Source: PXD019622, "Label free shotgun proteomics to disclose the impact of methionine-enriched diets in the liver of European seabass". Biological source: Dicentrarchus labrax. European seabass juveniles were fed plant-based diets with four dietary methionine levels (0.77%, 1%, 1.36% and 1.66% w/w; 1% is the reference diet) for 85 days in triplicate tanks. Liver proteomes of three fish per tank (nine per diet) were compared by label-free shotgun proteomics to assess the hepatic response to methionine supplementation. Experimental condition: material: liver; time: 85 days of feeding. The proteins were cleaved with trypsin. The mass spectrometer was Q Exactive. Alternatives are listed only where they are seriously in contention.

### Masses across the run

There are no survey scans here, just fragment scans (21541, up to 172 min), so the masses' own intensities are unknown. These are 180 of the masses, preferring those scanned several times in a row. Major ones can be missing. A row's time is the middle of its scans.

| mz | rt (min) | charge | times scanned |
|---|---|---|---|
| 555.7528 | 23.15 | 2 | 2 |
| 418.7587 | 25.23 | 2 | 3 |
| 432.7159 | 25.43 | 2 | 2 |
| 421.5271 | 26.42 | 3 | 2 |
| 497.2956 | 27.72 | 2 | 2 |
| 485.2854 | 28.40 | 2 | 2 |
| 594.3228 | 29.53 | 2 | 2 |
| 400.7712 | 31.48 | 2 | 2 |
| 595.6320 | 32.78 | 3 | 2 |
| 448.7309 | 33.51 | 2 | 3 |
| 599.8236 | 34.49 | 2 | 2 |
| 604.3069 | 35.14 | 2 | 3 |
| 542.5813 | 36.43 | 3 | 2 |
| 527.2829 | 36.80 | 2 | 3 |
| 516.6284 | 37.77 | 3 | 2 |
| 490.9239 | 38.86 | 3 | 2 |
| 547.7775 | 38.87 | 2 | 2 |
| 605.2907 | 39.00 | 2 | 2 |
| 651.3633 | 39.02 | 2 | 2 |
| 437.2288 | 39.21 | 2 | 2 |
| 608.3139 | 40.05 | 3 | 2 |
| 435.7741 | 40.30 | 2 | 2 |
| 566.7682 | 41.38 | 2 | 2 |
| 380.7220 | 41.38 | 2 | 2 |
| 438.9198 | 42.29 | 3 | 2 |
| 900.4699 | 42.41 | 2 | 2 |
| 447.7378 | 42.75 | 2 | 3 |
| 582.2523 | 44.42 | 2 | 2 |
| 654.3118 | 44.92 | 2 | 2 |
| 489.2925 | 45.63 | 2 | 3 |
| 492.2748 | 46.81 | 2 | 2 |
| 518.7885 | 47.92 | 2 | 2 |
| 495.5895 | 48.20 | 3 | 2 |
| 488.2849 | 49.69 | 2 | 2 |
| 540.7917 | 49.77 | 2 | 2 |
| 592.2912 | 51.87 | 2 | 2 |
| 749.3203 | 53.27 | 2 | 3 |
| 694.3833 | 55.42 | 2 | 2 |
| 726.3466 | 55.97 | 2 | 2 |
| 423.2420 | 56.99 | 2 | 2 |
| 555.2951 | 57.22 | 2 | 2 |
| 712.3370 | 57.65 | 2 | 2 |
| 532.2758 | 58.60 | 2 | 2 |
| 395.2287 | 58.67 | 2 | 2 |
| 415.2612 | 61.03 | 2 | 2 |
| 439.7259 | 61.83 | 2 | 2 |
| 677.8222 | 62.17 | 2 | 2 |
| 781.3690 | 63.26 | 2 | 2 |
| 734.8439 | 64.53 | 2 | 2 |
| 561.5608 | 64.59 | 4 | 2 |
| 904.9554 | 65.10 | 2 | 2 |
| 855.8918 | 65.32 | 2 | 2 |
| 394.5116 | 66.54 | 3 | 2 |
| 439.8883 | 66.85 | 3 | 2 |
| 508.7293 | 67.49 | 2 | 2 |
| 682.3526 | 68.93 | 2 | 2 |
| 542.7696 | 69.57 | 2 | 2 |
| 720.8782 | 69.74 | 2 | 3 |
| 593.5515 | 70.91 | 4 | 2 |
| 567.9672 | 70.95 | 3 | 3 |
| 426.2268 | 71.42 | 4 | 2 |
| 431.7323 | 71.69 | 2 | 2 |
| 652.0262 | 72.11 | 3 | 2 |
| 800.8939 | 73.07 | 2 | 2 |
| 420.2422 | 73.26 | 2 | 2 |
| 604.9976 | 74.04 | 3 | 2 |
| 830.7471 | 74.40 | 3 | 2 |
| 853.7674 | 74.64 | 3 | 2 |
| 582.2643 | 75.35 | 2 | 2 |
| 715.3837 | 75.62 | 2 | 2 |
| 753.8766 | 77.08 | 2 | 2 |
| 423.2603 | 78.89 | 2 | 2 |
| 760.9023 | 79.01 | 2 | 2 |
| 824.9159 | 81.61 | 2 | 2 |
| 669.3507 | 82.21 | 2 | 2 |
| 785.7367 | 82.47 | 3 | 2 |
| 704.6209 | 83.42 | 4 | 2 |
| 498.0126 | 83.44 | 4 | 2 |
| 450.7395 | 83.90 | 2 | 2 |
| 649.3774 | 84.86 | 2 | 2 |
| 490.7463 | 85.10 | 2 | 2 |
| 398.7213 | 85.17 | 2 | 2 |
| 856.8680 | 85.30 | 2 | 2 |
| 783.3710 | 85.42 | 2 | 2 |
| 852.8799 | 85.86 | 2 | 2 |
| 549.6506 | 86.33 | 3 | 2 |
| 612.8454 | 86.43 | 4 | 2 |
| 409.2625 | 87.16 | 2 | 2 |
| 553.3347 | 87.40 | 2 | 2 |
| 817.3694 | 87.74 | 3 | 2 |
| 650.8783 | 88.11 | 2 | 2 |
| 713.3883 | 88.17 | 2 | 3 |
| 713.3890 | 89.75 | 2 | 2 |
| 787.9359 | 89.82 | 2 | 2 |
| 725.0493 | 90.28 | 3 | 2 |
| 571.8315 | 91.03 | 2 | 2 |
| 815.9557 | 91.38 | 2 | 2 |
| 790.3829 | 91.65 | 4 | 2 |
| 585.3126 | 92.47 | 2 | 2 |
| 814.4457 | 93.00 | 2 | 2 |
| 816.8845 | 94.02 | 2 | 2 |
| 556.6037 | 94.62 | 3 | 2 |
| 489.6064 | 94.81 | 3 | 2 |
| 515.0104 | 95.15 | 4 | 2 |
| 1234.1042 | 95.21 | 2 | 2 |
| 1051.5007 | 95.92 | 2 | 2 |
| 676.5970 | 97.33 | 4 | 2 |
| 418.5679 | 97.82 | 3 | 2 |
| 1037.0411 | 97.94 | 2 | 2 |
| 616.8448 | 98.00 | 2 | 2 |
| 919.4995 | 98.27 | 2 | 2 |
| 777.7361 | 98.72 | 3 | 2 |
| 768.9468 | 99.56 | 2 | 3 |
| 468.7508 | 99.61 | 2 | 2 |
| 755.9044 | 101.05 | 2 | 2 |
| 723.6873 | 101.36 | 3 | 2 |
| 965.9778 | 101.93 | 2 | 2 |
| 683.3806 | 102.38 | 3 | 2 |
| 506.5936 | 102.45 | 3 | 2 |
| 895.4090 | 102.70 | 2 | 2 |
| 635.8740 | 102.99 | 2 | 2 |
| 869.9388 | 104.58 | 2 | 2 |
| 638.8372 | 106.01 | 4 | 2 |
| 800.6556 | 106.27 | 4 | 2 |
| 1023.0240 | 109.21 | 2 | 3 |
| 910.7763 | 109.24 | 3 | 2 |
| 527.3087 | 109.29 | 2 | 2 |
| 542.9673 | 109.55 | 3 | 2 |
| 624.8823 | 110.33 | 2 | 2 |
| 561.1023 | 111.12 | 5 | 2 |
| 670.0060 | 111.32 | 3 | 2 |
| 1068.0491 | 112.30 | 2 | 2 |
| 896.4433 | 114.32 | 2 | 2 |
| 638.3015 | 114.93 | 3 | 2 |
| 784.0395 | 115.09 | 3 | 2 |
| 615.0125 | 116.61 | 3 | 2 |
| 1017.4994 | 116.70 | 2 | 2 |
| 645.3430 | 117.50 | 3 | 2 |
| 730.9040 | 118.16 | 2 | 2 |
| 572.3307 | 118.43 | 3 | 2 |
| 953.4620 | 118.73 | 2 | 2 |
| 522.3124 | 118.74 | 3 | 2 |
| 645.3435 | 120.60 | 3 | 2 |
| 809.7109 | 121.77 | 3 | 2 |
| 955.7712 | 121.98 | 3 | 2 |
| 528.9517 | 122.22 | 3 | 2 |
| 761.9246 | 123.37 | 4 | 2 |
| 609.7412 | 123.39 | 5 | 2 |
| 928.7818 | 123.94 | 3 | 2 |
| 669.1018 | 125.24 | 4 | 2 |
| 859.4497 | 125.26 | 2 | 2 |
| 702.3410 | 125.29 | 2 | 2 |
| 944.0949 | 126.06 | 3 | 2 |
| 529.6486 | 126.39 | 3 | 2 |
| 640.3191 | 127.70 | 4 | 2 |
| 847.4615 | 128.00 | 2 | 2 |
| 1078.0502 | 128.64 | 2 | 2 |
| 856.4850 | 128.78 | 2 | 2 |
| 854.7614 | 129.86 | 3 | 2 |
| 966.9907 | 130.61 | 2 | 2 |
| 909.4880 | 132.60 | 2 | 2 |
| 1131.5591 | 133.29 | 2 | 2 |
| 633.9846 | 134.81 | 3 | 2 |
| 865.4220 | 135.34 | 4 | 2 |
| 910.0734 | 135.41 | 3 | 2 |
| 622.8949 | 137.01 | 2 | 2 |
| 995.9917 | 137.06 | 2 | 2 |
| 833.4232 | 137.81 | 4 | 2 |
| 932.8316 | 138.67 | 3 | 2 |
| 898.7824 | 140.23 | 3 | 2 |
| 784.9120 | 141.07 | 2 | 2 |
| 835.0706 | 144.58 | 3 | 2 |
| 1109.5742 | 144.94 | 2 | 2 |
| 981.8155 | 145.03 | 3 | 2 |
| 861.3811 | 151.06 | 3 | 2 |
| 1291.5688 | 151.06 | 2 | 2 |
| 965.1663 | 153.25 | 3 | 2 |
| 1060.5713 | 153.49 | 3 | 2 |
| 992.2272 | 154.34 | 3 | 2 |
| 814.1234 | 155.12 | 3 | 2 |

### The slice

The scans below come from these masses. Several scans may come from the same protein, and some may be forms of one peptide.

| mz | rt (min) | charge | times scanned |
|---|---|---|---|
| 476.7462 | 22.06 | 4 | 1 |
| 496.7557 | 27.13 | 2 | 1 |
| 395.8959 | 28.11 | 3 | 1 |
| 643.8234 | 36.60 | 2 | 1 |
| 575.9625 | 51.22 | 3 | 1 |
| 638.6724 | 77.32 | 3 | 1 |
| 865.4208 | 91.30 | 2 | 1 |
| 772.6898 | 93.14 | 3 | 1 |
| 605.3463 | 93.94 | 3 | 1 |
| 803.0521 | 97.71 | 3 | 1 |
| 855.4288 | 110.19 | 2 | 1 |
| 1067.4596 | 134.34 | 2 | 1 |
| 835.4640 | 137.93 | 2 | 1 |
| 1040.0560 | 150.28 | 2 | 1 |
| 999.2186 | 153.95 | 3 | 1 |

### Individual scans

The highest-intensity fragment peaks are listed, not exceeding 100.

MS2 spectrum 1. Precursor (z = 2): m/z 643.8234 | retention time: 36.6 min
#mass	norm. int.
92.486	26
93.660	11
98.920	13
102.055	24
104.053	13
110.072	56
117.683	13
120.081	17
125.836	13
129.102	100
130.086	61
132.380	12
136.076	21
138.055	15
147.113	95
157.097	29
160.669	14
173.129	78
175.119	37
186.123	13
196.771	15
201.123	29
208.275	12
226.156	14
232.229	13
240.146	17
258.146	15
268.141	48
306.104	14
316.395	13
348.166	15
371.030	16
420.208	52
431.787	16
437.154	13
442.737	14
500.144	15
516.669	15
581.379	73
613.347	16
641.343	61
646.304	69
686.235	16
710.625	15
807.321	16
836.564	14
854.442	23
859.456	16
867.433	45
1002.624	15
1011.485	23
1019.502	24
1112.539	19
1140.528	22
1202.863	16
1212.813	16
Best candidate: (pyro)-QRPLYPESGEK
Conf.: 99%
Other possibilities: none close
Explained peaks:
  147.113 y1
  420.208 y4
  646.304 y6
  1019.502 y9
  268.141 b2
  641.343 b5
  867.433 b7
  1011.485 b9
  1140.528 b10
  129.102 y1-H2O
  130.086 y1-NH3
  258.146 y2-H2O
  348.166 b3-NH3
  240.146 a2
  613.347 a5
  1112.539 a10
  102.055 immonium E
  136.076 immonium Y

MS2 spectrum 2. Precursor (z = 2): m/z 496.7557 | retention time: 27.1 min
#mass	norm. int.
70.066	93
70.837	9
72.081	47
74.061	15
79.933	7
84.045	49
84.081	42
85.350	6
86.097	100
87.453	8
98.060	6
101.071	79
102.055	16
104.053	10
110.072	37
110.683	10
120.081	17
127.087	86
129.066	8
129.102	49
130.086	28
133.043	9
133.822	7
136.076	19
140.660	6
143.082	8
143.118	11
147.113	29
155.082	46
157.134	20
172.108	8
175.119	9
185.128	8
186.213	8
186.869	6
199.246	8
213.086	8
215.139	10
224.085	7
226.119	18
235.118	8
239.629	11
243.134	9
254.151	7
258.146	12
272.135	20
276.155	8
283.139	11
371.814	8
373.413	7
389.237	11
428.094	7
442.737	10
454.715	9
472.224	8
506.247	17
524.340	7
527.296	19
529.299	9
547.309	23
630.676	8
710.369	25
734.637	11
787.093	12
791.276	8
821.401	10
Best candidate: GPQYGTLEK
Conf.: 99%
Other possibilities: none close
Explained peaks:
  147.113 y1
  276.155 y2
  389.237 y3
  547.309 y5
  710.369 y6
  155.082 b2
  283.139 b3
  129.102 y1-H2O
  130.086 y1-NH3
  258.146 y2-H2O
  529.299 y5-H2O
  821.401 y7-NH3
  127.087 a2
  215.139 int(TL)
  226.119 int(PQ)
  243.134 int(LE)
  70.066 immonium P
  74.061 immonium T
  84.045 immonium E-H2O
  84.081 immonium K-NH3
  86.097 immonium L/I
  101.071 immonium Q
  102.055 immonium E
  136.076 immonium Y

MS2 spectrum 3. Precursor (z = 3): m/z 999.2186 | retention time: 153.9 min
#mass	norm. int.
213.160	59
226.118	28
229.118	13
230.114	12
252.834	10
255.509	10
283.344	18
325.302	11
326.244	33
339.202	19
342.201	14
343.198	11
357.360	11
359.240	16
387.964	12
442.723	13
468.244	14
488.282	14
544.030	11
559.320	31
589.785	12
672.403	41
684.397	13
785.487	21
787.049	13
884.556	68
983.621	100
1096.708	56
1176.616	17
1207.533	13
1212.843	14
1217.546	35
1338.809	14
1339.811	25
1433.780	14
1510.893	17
Best candidate: VILLDEPTTGLDSMTANQIVVLLAELAR
Conf.: 90%
Other possibilities: none close
Explained peaks:
  359.240 y3
  488.282 y4
  559.320 y5
  672.403 y6
  785.487 y7
  884.556 y8
  983.621 y9
  1096.708 y10
  1338.809 y12
  1510.893 y14
  213.160 b2
  326.244 b3
  229.118 int(LD)
  342.201 int(LLD)

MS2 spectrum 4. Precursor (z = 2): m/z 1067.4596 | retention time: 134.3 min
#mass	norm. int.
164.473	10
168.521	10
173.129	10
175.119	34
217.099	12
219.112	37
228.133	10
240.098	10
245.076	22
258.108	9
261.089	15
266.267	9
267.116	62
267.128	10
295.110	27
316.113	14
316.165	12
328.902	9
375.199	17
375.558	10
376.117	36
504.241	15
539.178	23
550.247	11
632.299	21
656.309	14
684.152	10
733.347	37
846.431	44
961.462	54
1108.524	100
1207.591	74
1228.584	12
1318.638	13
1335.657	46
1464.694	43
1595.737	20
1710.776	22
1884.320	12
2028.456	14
Best candidate: YMEDMEQVFDLTQEAER
Conf.: 99%
Other possibilities: none close
Explained peaks:
  175.119 y1
  375.199 y3
  504.241 y4
  632.299 y5
  733.347 y6
  846.431 y7
  961.462 y8
  1108.524 y9
  1207.591 y10
  1335.657 y11
  1464.694 y12
  1595.737 y13
  1710.776 y14
  295.110 b2
  539.178 b4
  1318.638 y11-NH3
  267.116 a2
  228.133 int(QV)
  240.098 int(EQ-H2O)
  245.076 int(ED)
  258.108 int(EQ)
  261.089 int(ME)
  376.117 int(MED)

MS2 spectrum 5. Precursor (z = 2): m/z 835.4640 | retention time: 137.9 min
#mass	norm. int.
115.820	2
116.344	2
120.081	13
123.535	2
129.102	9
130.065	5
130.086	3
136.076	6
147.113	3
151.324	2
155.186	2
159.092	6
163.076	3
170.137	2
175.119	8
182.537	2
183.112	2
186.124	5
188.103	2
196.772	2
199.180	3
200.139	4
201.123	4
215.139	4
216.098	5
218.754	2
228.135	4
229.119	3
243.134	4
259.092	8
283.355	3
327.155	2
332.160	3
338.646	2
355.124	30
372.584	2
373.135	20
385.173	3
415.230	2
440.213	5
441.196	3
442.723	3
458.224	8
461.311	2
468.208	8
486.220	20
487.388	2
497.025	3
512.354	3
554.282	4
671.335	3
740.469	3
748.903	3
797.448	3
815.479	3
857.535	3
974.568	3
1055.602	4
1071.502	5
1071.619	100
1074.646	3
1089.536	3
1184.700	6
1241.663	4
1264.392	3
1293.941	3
Best candidate: EENLIPYAPELLIR
Conf.: 99%
Other possibilities: none close
Explained peaks:
  175.119 y1
  740.469 y6
  974.568 y8
  1071.619 y9
  1184.700 y10
  259.092 b2
  373.135 b3
  486.220 b4
  355.124 b3-H2O
  468.208 b4-H2O
  458.224 a4
  200.139 int(NL-CO)
  215.139 int(EL-CO)
  228.135 int(NL)
  243.134 int(EL)
  332.160 int(PYA)
  671.335 int(PYAPEL)
  136.076 immonium Y

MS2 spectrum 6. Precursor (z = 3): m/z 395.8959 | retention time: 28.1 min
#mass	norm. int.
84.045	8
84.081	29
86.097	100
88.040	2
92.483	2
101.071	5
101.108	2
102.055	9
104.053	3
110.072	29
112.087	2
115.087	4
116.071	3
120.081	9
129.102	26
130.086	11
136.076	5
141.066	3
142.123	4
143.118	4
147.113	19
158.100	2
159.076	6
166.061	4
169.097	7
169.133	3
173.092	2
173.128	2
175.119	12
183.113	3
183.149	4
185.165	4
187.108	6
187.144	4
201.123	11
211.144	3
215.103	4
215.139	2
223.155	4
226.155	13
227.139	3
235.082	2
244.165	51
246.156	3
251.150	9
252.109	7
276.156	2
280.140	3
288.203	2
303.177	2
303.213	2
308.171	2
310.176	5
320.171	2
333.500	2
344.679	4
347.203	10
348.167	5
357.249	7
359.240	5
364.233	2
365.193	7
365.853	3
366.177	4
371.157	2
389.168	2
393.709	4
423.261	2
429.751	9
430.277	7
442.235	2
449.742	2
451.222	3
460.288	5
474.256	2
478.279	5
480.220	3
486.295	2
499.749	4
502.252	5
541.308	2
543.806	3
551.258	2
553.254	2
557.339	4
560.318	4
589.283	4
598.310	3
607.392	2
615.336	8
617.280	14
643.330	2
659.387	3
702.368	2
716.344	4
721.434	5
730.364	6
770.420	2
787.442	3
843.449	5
Best candidate: VDIHNHILPK
Conf.: 99%
Other possibilities: none close
Explained peaks:
  147.113 y1
  244.165 y2
  357.249 y3
  607.392 y5
  721.434 y6
  429.751 y7 2+
  486.295 y8 2+
  543.806 y9 2+
  215.103 b2
  716.344 b6
  129.102 y1-H2O
  130.086 y1-NH3
  226.155 y2-H2O
  227.139 y2-NH3
  310.176 b3-H2O
  187.108 a2
  364.233 int(HIL)
  365.193 int(IHN)
  366.177 int(DIH)
  389.168 int(HNH)
  478.279 int(NHIL)
  480.220 int(DIHN)
  502.252 int(IHNH)
  84.081 immonium K-NH3
  86.097 immonium L/I
  88.040 immonium D
  101.108 immonium K
  110.072 immonium H
Probably mixed in: AAHLC(cam)AEAALR/3 at m/z 394.87, with y1 175.119, b3 280.140, y2 288.203, y3 359.240, y4 430.277, b5 553.254

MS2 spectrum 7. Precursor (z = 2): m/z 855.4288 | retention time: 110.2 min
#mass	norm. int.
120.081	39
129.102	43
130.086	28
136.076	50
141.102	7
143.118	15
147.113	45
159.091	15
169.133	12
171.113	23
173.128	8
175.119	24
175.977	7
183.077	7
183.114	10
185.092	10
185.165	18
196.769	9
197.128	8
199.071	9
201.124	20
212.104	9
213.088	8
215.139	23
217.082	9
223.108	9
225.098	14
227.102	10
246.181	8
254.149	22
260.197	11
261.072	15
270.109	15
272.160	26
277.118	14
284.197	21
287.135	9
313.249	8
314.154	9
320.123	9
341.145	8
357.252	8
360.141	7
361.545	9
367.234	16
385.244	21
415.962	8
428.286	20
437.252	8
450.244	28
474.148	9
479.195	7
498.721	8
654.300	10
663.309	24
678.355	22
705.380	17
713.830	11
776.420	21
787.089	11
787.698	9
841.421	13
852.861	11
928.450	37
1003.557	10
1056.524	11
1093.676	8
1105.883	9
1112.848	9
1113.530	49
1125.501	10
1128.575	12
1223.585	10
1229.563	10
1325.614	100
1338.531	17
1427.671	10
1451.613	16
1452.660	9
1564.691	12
Best candidate: LGITPDGQSYLDQFR
Conf.: 99%
Other possibilities: none close
Explained peaks:
  175.119 y1
  450.244 y3
  678.355 y5
  841.421 y6
  928.450 y7
  1113.530 y9
  1325.614 y11
  663.309 y11 2+
  713.830 y12 2+
  171.113 b2
  284.197 b3
  385.244 b4
  654.300 y11-H2O 2+
  367.234 b4-H2O
  143.118 a2
  357.252 a4
  185.092 int(PD-CO)
  197.128 int(IT-H2O)
  213.088 int(PD)
  215.139 int(IT)
  254.149 int(GIT-H2O)
  270.109 int(PDG)
  272.160 int(GIT)
  120.081 immonium F
  136.076 immonium Y

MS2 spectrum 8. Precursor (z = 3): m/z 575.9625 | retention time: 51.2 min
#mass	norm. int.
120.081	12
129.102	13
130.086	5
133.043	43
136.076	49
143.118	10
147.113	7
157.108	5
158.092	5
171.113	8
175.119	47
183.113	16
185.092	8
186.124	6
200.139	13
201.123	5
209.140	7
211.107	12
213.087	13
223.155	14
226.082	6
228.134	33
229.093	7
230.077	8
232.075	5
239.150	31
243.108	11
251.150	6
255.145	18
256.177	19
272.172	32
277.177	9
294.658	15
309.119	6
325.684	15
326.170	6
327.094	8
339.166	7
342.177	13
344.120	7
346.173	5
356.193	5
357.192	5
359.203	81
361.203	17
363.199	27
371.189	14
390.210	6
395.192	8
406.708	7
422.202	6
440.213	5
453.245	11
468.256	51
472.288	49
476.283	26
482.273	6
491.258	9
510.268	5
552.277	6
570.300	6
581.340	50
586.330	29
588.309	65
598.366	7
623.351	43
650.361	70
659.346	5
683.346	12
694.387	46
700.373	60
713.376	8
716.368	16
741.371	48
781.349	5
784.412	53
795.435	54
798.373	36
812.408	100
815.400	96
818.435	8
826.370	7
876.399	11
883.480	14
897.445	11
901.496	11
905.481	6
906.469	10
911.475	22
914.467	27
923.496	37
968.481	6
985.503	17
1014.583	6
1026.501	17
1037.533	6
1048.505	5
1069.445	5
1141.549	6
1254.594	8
Best candidate: VRPDLC(cam)AVDNNISPR
Conf.: 99%
Other possibilities: none close
Explained peaks:
  175.119 y1
  272.172 y2
  359.203 y3
  472.288 y4
  586.330 y5
  700.373 y6
  815.400 y7
  914.467 y8
  985.503 y9
  256.177 b2
  468.256 b4
  581.340 b5
  741.371 b6
  371.189 b6 2+
  812.408 b7
  406.708 b7 2+
  911.475 b8
  1026.501 b9
  1254.594 b11
  157.108 y1-H2O
  158.092 y1-NH3
  255.145 y2-NH3
  342.177 y3-NH3
  228.134 y4-NH3 2+
  683.346 y6-NH3
  798.373 y7-NH3
  897.445 y8-NH3
  968.481 y9-NH3
  239.150 b2-NH3
  120.081 b2-NH3 2+
  713.376 a6
  784.412 a7
  883.480 a8
  143.118 int(AV-CO)
  171.113 int(AV)
  183.113 int(IS-H2O)
  185.092 int(SP)
  201.123 int(IS)
  213.087 int(PD)
  229.093 int(NN)
  230.077 int(DN)
  232.075 int(C(cam)A)
  326.170 int(PDL)
  344.120 int(DNN)
  482.273 int(RPDL)
  133.043 immonium C(cam)

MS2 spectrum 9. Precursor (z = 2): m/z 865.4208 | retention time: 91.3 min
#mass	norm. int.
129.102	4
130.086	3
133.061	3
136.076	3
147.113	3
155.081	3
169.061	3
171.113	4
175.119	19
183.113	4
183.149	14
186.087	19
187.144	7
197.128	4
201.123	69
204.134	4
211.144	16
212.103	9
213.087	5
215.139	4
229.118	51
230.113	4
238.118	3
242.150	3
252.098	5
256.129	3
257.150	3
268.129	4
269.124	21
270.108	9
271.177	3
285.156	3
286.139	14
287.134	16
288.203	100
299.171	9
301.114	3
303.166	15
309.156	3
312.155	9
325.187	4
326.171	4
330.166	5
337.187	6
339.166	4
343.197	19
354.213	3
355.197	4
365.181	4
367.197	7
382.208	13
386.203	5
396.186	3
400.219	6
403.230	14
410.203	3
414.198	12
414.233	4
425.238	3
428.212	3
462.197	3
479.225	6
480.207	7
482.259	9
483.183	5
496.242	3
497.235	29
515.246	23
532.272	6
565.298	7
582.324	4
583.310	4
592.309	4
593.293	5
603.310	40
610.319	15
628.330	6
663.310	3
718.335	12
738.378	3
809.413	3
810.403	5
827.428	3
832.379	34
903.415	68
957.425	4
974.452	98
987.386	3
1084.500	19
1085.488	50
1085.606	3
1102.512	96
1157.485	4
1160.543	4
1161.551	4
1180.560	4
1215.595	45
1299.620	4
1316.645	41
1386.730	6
Best candidate: DLGQTIQAANDAEDLR
Conf.: 99%
Other possibilities: none close
Explained peaks:
  175.119 y1
  288.203 y2
  403.230 y3
  532.272 y4
  603.310 y5
  718.335 y6
  832.379 y7
  903.415 y8
  974.452 y9
  1102.512 y10
  1215.595 y11
  1316.645 y12
  229.118 b2
  286.139 b3
  414.198 b4
  515.246 b5
  628.330 b6
  827.428 b8
  271.177 y2-NH3
  386.203 y3-NH3
  957.425 y9-NH3
  1084.500 y10-H2O
  1085.488 y10-NH3
  1299.620 y12-NH3
  268.129 b3-H2O
  396.186 b4-H2O
  497.235 b5-H2O
  610.319 b6-H2O
  738.378 b7-H2O
  809.413 b8-H2O
  810.403 b8-NH3
  1180.560 b12-H2O
  201.123 a2
  171.113 int(LG)
  186.087 int(GQ)
  187.144 int(TI-CO)
  197.128 int(TI-H2O)
  212.103 int(QT-H2O)
  215.139 int(TI)
  230.113 int(QT)
  242.150 int(IQ)
  269.124 int(GQT-H2O)
  287.134 int(GQT)
  299.171 int(LGQ)
  301.114 int(AND)
  325.187 int(QTI-H2O)
  343.197 int(QTI)
  400.219 int(LGQT)
  414.233 int(TIQA)

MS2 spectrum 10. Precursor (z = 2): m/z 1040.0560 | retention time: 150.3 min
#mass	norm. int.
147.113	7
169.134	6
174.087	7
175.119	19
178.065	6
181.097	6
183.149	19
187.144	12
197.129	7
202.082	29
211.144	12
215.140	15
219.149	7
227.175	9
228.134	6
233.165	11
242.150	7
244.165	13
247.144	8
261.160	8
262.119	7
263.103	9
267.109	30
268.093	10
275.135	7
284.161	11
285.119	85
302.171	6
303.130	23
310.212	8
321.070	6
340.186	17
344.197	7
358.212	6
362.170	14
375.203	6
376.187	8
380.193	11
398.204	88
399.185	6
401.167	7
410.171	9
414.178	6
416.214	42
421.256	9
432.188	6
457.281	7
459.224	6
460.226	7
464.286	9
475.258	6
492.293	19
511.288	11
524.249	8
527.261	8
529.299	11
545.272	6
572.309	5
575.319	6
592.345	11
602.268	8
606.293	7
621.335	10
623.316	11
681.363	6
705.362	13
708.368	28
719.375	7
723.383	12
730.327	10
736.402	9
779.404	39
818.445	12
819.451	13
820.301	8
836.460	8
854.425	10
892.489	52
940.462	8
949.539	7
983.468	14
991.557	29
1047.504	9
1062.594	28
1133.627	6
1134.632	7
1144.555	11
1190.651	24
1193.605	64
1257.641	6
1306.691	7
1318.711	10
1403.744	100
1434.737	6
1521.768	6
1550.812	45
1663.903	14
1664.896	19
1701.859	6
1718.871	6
Best candidate: NSTIIFPLPLEMMQGFIK
Conf.: 99%
Other possibilities: none close
Explained peaks:
  147.113 y1
  464.286 y4
  592.345 y5
  723.383 y6
  854.425 y7
  983.468 y8
  1193.605 y10
  1306.691 y11
  1403.744 y12
  1550.812 y13
  1663.903 y14
  202.082 b2
  303.130 b3
  416.214 b4
  529.299 b5
  575.319 y5-NH3
  285.119 b3-H2O
  398.204 b4-H2O
  399.185 b4-NH3
  511.288 b5-H2O
  174.087 a2
  275.135 a3
  183.149 int(PL-CO)
  187.144 int(TI-CO)
  197.129 int(TI-H2O)
  211.144 int(PL)
  215.140 int(TI)
  227.175 int(II)
  233.165 int(IF-CO)
  261.160 int(IF)
  284.161 int(STI-H2O)
  302.171 int(STI)
  340.186 int(PLE)
  358.212 int(IFP)
  602.268 int(PLEMM)
  681.363 int(PLPLEM)
  730.327 int(PLEMMQ)
  1664.896 y14 isotope
Probably mixed in: VFDFLTLLQC(cam)C(cam)PTSDGAGAAVLASEAFVR/3 at m/z 1039.18, with y1 175.119, b2 247.144, b3 362.170, y3 421.256, y4 492.293, y5 621.335, y6 708.368, y7 779.404, b7 836.460, y8 892.489, b8 949.539, y9 991.557, y10 1062.594, y11 1133.627, y12 1190.651, y14 1318.711, y18 1718.871

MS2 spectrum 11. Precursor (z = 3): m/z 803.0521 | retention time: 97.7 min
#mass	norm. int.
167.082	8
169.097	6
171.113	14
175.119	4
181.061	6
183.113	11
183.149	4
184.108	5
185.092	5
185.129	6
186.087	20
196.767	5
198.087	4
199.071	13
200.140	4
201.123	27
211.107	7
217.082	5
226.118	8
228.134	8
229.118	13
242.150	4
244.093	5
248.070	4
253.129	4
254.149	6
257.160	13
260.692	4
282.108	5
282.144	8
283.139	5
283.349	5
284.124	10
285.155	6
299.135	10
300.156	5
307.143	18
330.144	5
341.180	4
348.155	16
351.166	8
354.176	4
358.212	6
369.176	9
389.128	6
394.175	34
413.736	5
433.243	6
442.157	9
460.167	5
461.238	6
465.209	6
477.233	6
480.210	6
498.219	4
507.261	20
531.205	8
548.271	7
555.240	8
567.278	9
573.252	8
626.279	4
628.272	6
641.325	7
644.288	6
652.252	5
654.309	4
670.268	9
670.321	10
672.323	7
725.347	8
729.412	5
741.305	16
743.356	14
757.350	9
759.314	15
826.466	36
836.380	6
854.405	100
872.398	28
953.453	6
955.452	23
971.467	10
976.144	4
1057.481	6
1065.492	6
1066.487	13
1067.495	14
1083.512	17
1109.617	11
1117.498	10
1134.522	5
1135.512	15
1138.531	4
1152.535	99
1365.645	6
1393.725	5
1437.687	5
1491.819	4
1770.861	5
Best candidate: unassigned

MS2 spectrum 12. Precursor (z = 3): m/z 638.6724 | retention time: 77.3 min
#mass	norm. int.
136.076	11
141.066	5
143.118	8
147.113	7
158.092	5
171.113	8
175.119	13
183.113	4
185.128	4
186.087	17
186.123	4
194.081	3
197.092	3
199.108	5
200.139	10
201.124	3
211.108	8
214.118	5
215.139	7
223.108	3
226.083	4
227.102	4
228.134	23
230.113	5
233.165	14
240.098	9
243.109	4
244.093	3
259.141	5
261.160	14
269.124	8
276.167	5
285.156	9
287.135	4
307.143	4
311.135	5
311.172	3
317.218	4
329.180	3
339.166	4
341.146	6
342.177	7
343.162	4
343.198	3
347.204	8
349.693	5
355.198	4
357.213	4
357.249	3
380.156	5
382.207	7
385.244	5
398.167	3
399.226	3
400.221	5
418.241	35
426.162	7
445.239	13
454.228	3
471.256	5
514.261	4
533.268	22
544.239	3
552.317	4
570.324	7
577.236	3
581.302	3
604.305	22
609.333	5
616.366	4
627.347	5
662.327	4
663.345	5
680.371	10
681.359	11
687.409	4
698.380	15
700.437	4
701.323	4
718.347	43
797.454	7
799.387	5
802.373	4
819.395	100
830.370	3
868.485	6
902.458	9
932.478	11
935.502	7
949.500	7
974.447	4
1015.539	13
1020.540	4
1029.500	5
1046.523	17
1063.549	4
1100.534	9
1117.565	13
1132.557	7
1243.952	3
Best candidate: VQNATLAVANITNADAATR
Conf.: 99%
Other possibilities: none close
Explained peaks:
  175.119 y1
  276.167 y2
  347.204 y3
  418.241 y4
  533.268 y5
  604.305 y6
  718.347 y7
  819.395 y8
  932.478 y9
  1046.523 y10
  1117.565 y11
  228.134 b2
  342.177 b3
  514.261 b5
  627.347 b6
  698.380 b7
  797.454 b8
  868.485 b9
  158.092 y1-NH3
  259.141 y2-NH3
  701.323 y7-NH3
  802.373 y8-NH3
  1029.500 y10-NH3
  1100.534 y11-NH3
  211.108 b2-NH3
  609.333 b6-H2O
  680.371 b7-H2O
  681.359 b7-NH3
  200.139 a2
  143.118 int(AV-CO)
  171.113 int(AV)
  185.128 int(LA)
  186.087 int(NA)
  215.139 int(TL)
  243.109 int(QN)
  269.124 int(NAT-H2O)
  285.156 int(VAN)
  287.135 int(NAT)
  311.172 int(NIT-H2O)
  329.180 int(NIT)
  357.213 int(ATLA)
  385.244 int(TLAV)
  400.221 int(NATL)

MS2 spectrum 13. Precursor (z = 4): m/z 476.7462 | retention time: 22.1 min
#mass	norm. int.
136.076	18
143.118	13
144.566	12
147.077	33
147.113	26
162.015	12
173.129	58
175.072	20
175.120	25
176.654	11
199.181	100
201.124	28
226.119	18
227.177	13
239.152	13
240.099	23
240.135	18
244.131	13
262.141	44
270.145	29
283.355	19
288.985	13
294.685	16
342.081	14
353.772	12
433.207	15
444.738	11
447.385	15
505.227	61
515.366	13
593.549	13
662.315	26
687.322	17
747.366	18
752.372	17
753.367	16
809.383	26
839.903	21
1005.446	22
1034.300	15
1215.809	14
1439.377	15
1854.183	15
Best candidate: IISSLEQKEENKGGEDK
Conf.: 90%
Other possibilities: none close
Explained peaks:
  147.113 y1
  262.141 y2
  505.227 y5
  747.366 y7
  1005.446 y9
  752.372 y13 2+
  227.177 b2
  244.131 y2-H2O
  687.322 y12-NH3 2+
  199.181 a2

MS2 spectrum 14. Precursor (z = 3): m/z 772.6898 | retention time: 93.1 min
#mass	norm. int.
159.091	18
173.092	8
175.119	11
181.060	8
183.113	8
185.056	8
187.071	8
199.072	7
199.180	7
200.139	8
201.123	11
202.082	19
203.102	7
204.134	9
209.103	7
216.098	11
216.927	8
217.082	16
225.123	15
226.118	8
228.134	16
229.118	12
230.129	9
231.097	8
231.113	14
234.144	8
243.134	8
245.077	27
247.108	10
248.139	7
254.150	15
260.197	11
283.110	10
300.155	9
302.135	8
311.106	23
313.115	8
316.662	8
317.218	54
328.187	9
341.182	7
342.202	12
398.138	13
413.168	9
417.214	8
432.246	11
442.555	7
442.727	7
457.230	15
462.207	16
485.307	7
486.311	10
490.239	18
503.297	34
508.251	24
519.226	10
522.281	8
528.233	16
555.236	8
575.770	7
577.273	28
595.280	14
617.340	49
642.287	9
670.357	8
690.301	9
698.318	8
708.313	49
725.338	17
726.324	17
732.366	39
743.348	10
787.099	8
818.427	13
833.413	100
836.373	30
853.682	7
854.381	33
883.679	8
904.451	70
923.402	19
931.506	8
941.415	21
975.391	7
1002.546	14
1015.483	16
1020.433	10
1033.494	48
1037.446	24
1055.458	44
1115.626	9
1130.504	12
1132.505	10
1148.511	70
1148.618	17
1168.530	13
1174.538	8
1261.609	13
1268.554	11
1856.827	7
Best candidate: EGIAHSMQSNLDEATDNWGIK
Conf.: 99%
Other possibilities: none close
Explained peaks:
  260.197 y2
  317.218 y3
  503.297 y4
  617.340 y5
  732.366 y6
  833.413 y7
  417.214 y7 2+
  904.451 y8
  1033.494 y9
  1148.511 y10
  1261.609 y11
  187.071 b2
  300.155 b3
  508.251 b5
  595.280 b6
  726.324 b7
  854.381 b8
  941.415 b9
  1055.458 b10
  528.233 b10 2+
  1168.530 b11
  642.287 b12 2+
  1015.483 y9-H2O
  1130.504 y10-H2O
  490.239 b5-H2O
  577.273 b6-H2O
  708.313 b7-H2O
  836.373 b8-H2O
  923.402 b9-H2O
  462.207 b9-H2O 2+
  1037.446 b10-H2O
  519.226 b10-H2O 2+
  575.770 b11-H2O 2+
  173.092 int(AT)
  199.072 int(TD-H2O)
  200.139 int(NL-CO)
  201.123 int(LD-CO)
  202.082 int(SN)
  209.103 int(AH)
  216.098 int(QS)
  217.082 int(TD)
  228.134 int(NL)
  229.118 int(LD)
  245.077 int(DE)
  302.135 int(EAT)
  159.091 immonium W

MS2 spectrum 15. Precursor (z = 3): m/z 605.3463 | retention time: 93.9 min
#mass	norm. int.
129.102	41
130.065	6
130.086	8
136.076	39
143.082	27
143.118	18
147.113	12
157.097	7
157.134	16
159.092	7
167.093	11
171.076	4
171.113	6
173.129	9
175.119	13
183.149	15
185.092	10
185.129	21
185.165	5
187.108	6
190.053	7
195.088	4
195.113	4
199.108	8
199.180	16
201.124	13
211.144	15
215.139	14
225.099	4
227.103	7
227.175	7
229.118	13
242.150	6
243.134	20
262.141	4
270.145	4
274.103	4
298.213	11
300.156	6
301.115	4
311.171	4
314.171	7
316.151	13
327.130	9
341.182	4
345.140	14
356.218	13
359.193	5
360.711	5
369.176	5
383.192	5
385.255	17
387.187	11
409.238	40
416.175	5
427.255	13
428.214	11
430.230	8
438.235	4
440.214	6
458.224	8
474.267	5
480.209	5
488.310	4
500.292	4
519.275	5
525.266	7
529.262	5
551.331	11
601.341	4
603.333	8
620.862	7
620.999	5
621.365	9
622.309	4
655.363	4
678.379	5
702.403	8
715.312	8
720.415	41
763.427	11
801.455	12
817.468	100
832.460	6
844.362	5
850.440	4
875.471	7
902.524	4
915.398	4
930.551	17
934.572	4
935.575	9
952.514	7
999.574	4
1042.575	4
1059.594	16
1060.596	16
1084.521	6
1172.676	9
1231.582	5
Best candidate: AASDIALIELPPTHPIR
Conf.: 99%
Other possibilities: none close
Explained peaks:
  175.119 y1
  385.255 y3
  720.415 y6
  360.711 y6 2+
  817.468 y7
  409.238 y7 2+
  930.551 y8
  1059.594 y9
  1172.676 y10
  143.082 b2
  345.140 b4
  458.224 b5
  529.262 b6
  702.403 y6-H2O
  1042.575 y9-NH3
  327.130 b4-H2O
  440.214 b5-H2O
  430.230 a5
  274.103 int(ASD)
  298.213 int(IAL)
  300.156 int(DIA)
  316.151 int(SDI)
  356.218 int(LIE)
  387.187 int(ASDI)
  427.255 int(ALIE)
  1060.596 y9 isotope

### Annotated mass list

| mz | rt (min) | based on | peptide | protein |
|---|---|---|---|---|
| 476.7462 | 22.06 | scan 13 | IISSLEQKEENKGGEDK | 14-3-3 protein epsilon (A0A8C4E4C8) |
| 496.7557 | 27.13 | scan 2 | GPQYGTLEK | pacsin3 |
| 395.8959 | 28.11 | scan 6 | VDIHNHILPK | acmsd |
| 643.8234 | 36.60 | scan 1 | (pyro)-QRPLYPESGEK | cdc42l |
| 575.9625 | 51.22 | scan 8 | VRPDLC(cam)AVDNNISPR | acmsd |
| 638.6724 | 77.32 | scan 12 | VQNATLAVANITNADAATR | stom |
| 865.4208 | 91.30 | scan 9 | DLGQTIQAANDAEDLR | pacsin3 |
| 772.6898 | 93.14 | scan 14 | EGIAHSMQSNLDEATDNWGIK | a variant or close relative of stom |
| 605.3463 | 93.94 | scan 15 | AASDIALIELPPTHPIR | 14-3-3 protein epsilon (A0A8C4E4C8) |
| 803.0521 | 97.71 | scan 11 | no label | - |
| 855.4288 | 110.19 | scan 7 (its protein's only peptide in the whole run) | LGITPDGQSYLDQFR | WASH complex subunit 4 (A0A8C4I222) (rests on one peptide) |
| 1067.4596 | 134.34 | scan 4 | YMEDMEQVFDLTQEAER | pacsin3 |
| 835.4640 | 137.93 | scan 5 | EENLIPYAPELLIR | ER membrane protein complex subunit 1 (A0A8P4KGG6) |
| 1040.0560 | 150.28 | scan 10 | NSTIIFPLPLEMMQGFIK | stom |
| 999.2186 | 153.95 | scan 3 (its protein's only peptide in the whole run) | VILLDEPTTGLDSMTANQIVVLLAELAR | abcg5 (rests on one peptide) |

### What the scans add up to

- Scans 2, 4 and 9: 3 peptides of Protein kinase C and casein kinase substrate in neurons 3 (pacsin3, A0A8C4HFU8). These scans cover residues 72-80, 221-237 and 268-283 of its 443 residues.
- Scans 6 and 8: 2 peptides of 2-amino-3-carboxymuconate-6-semialdehyde decarboxylase (acmsd, A0A8C4F9M6). These scans cover residues 3-12 and 242-256 of its 336 residues.
- Scans 10, 12 and 14: 3 peptides of Stomatin (stom, A0A8P4GFI2) or of its close relatives.
- Scans 13 and 15: 2 peptides of 14-3-3 protein epsilon (LOC127364314, A0A8C4E4C8). These scans cover residues 62-78 and 154-170 of its 246 residues.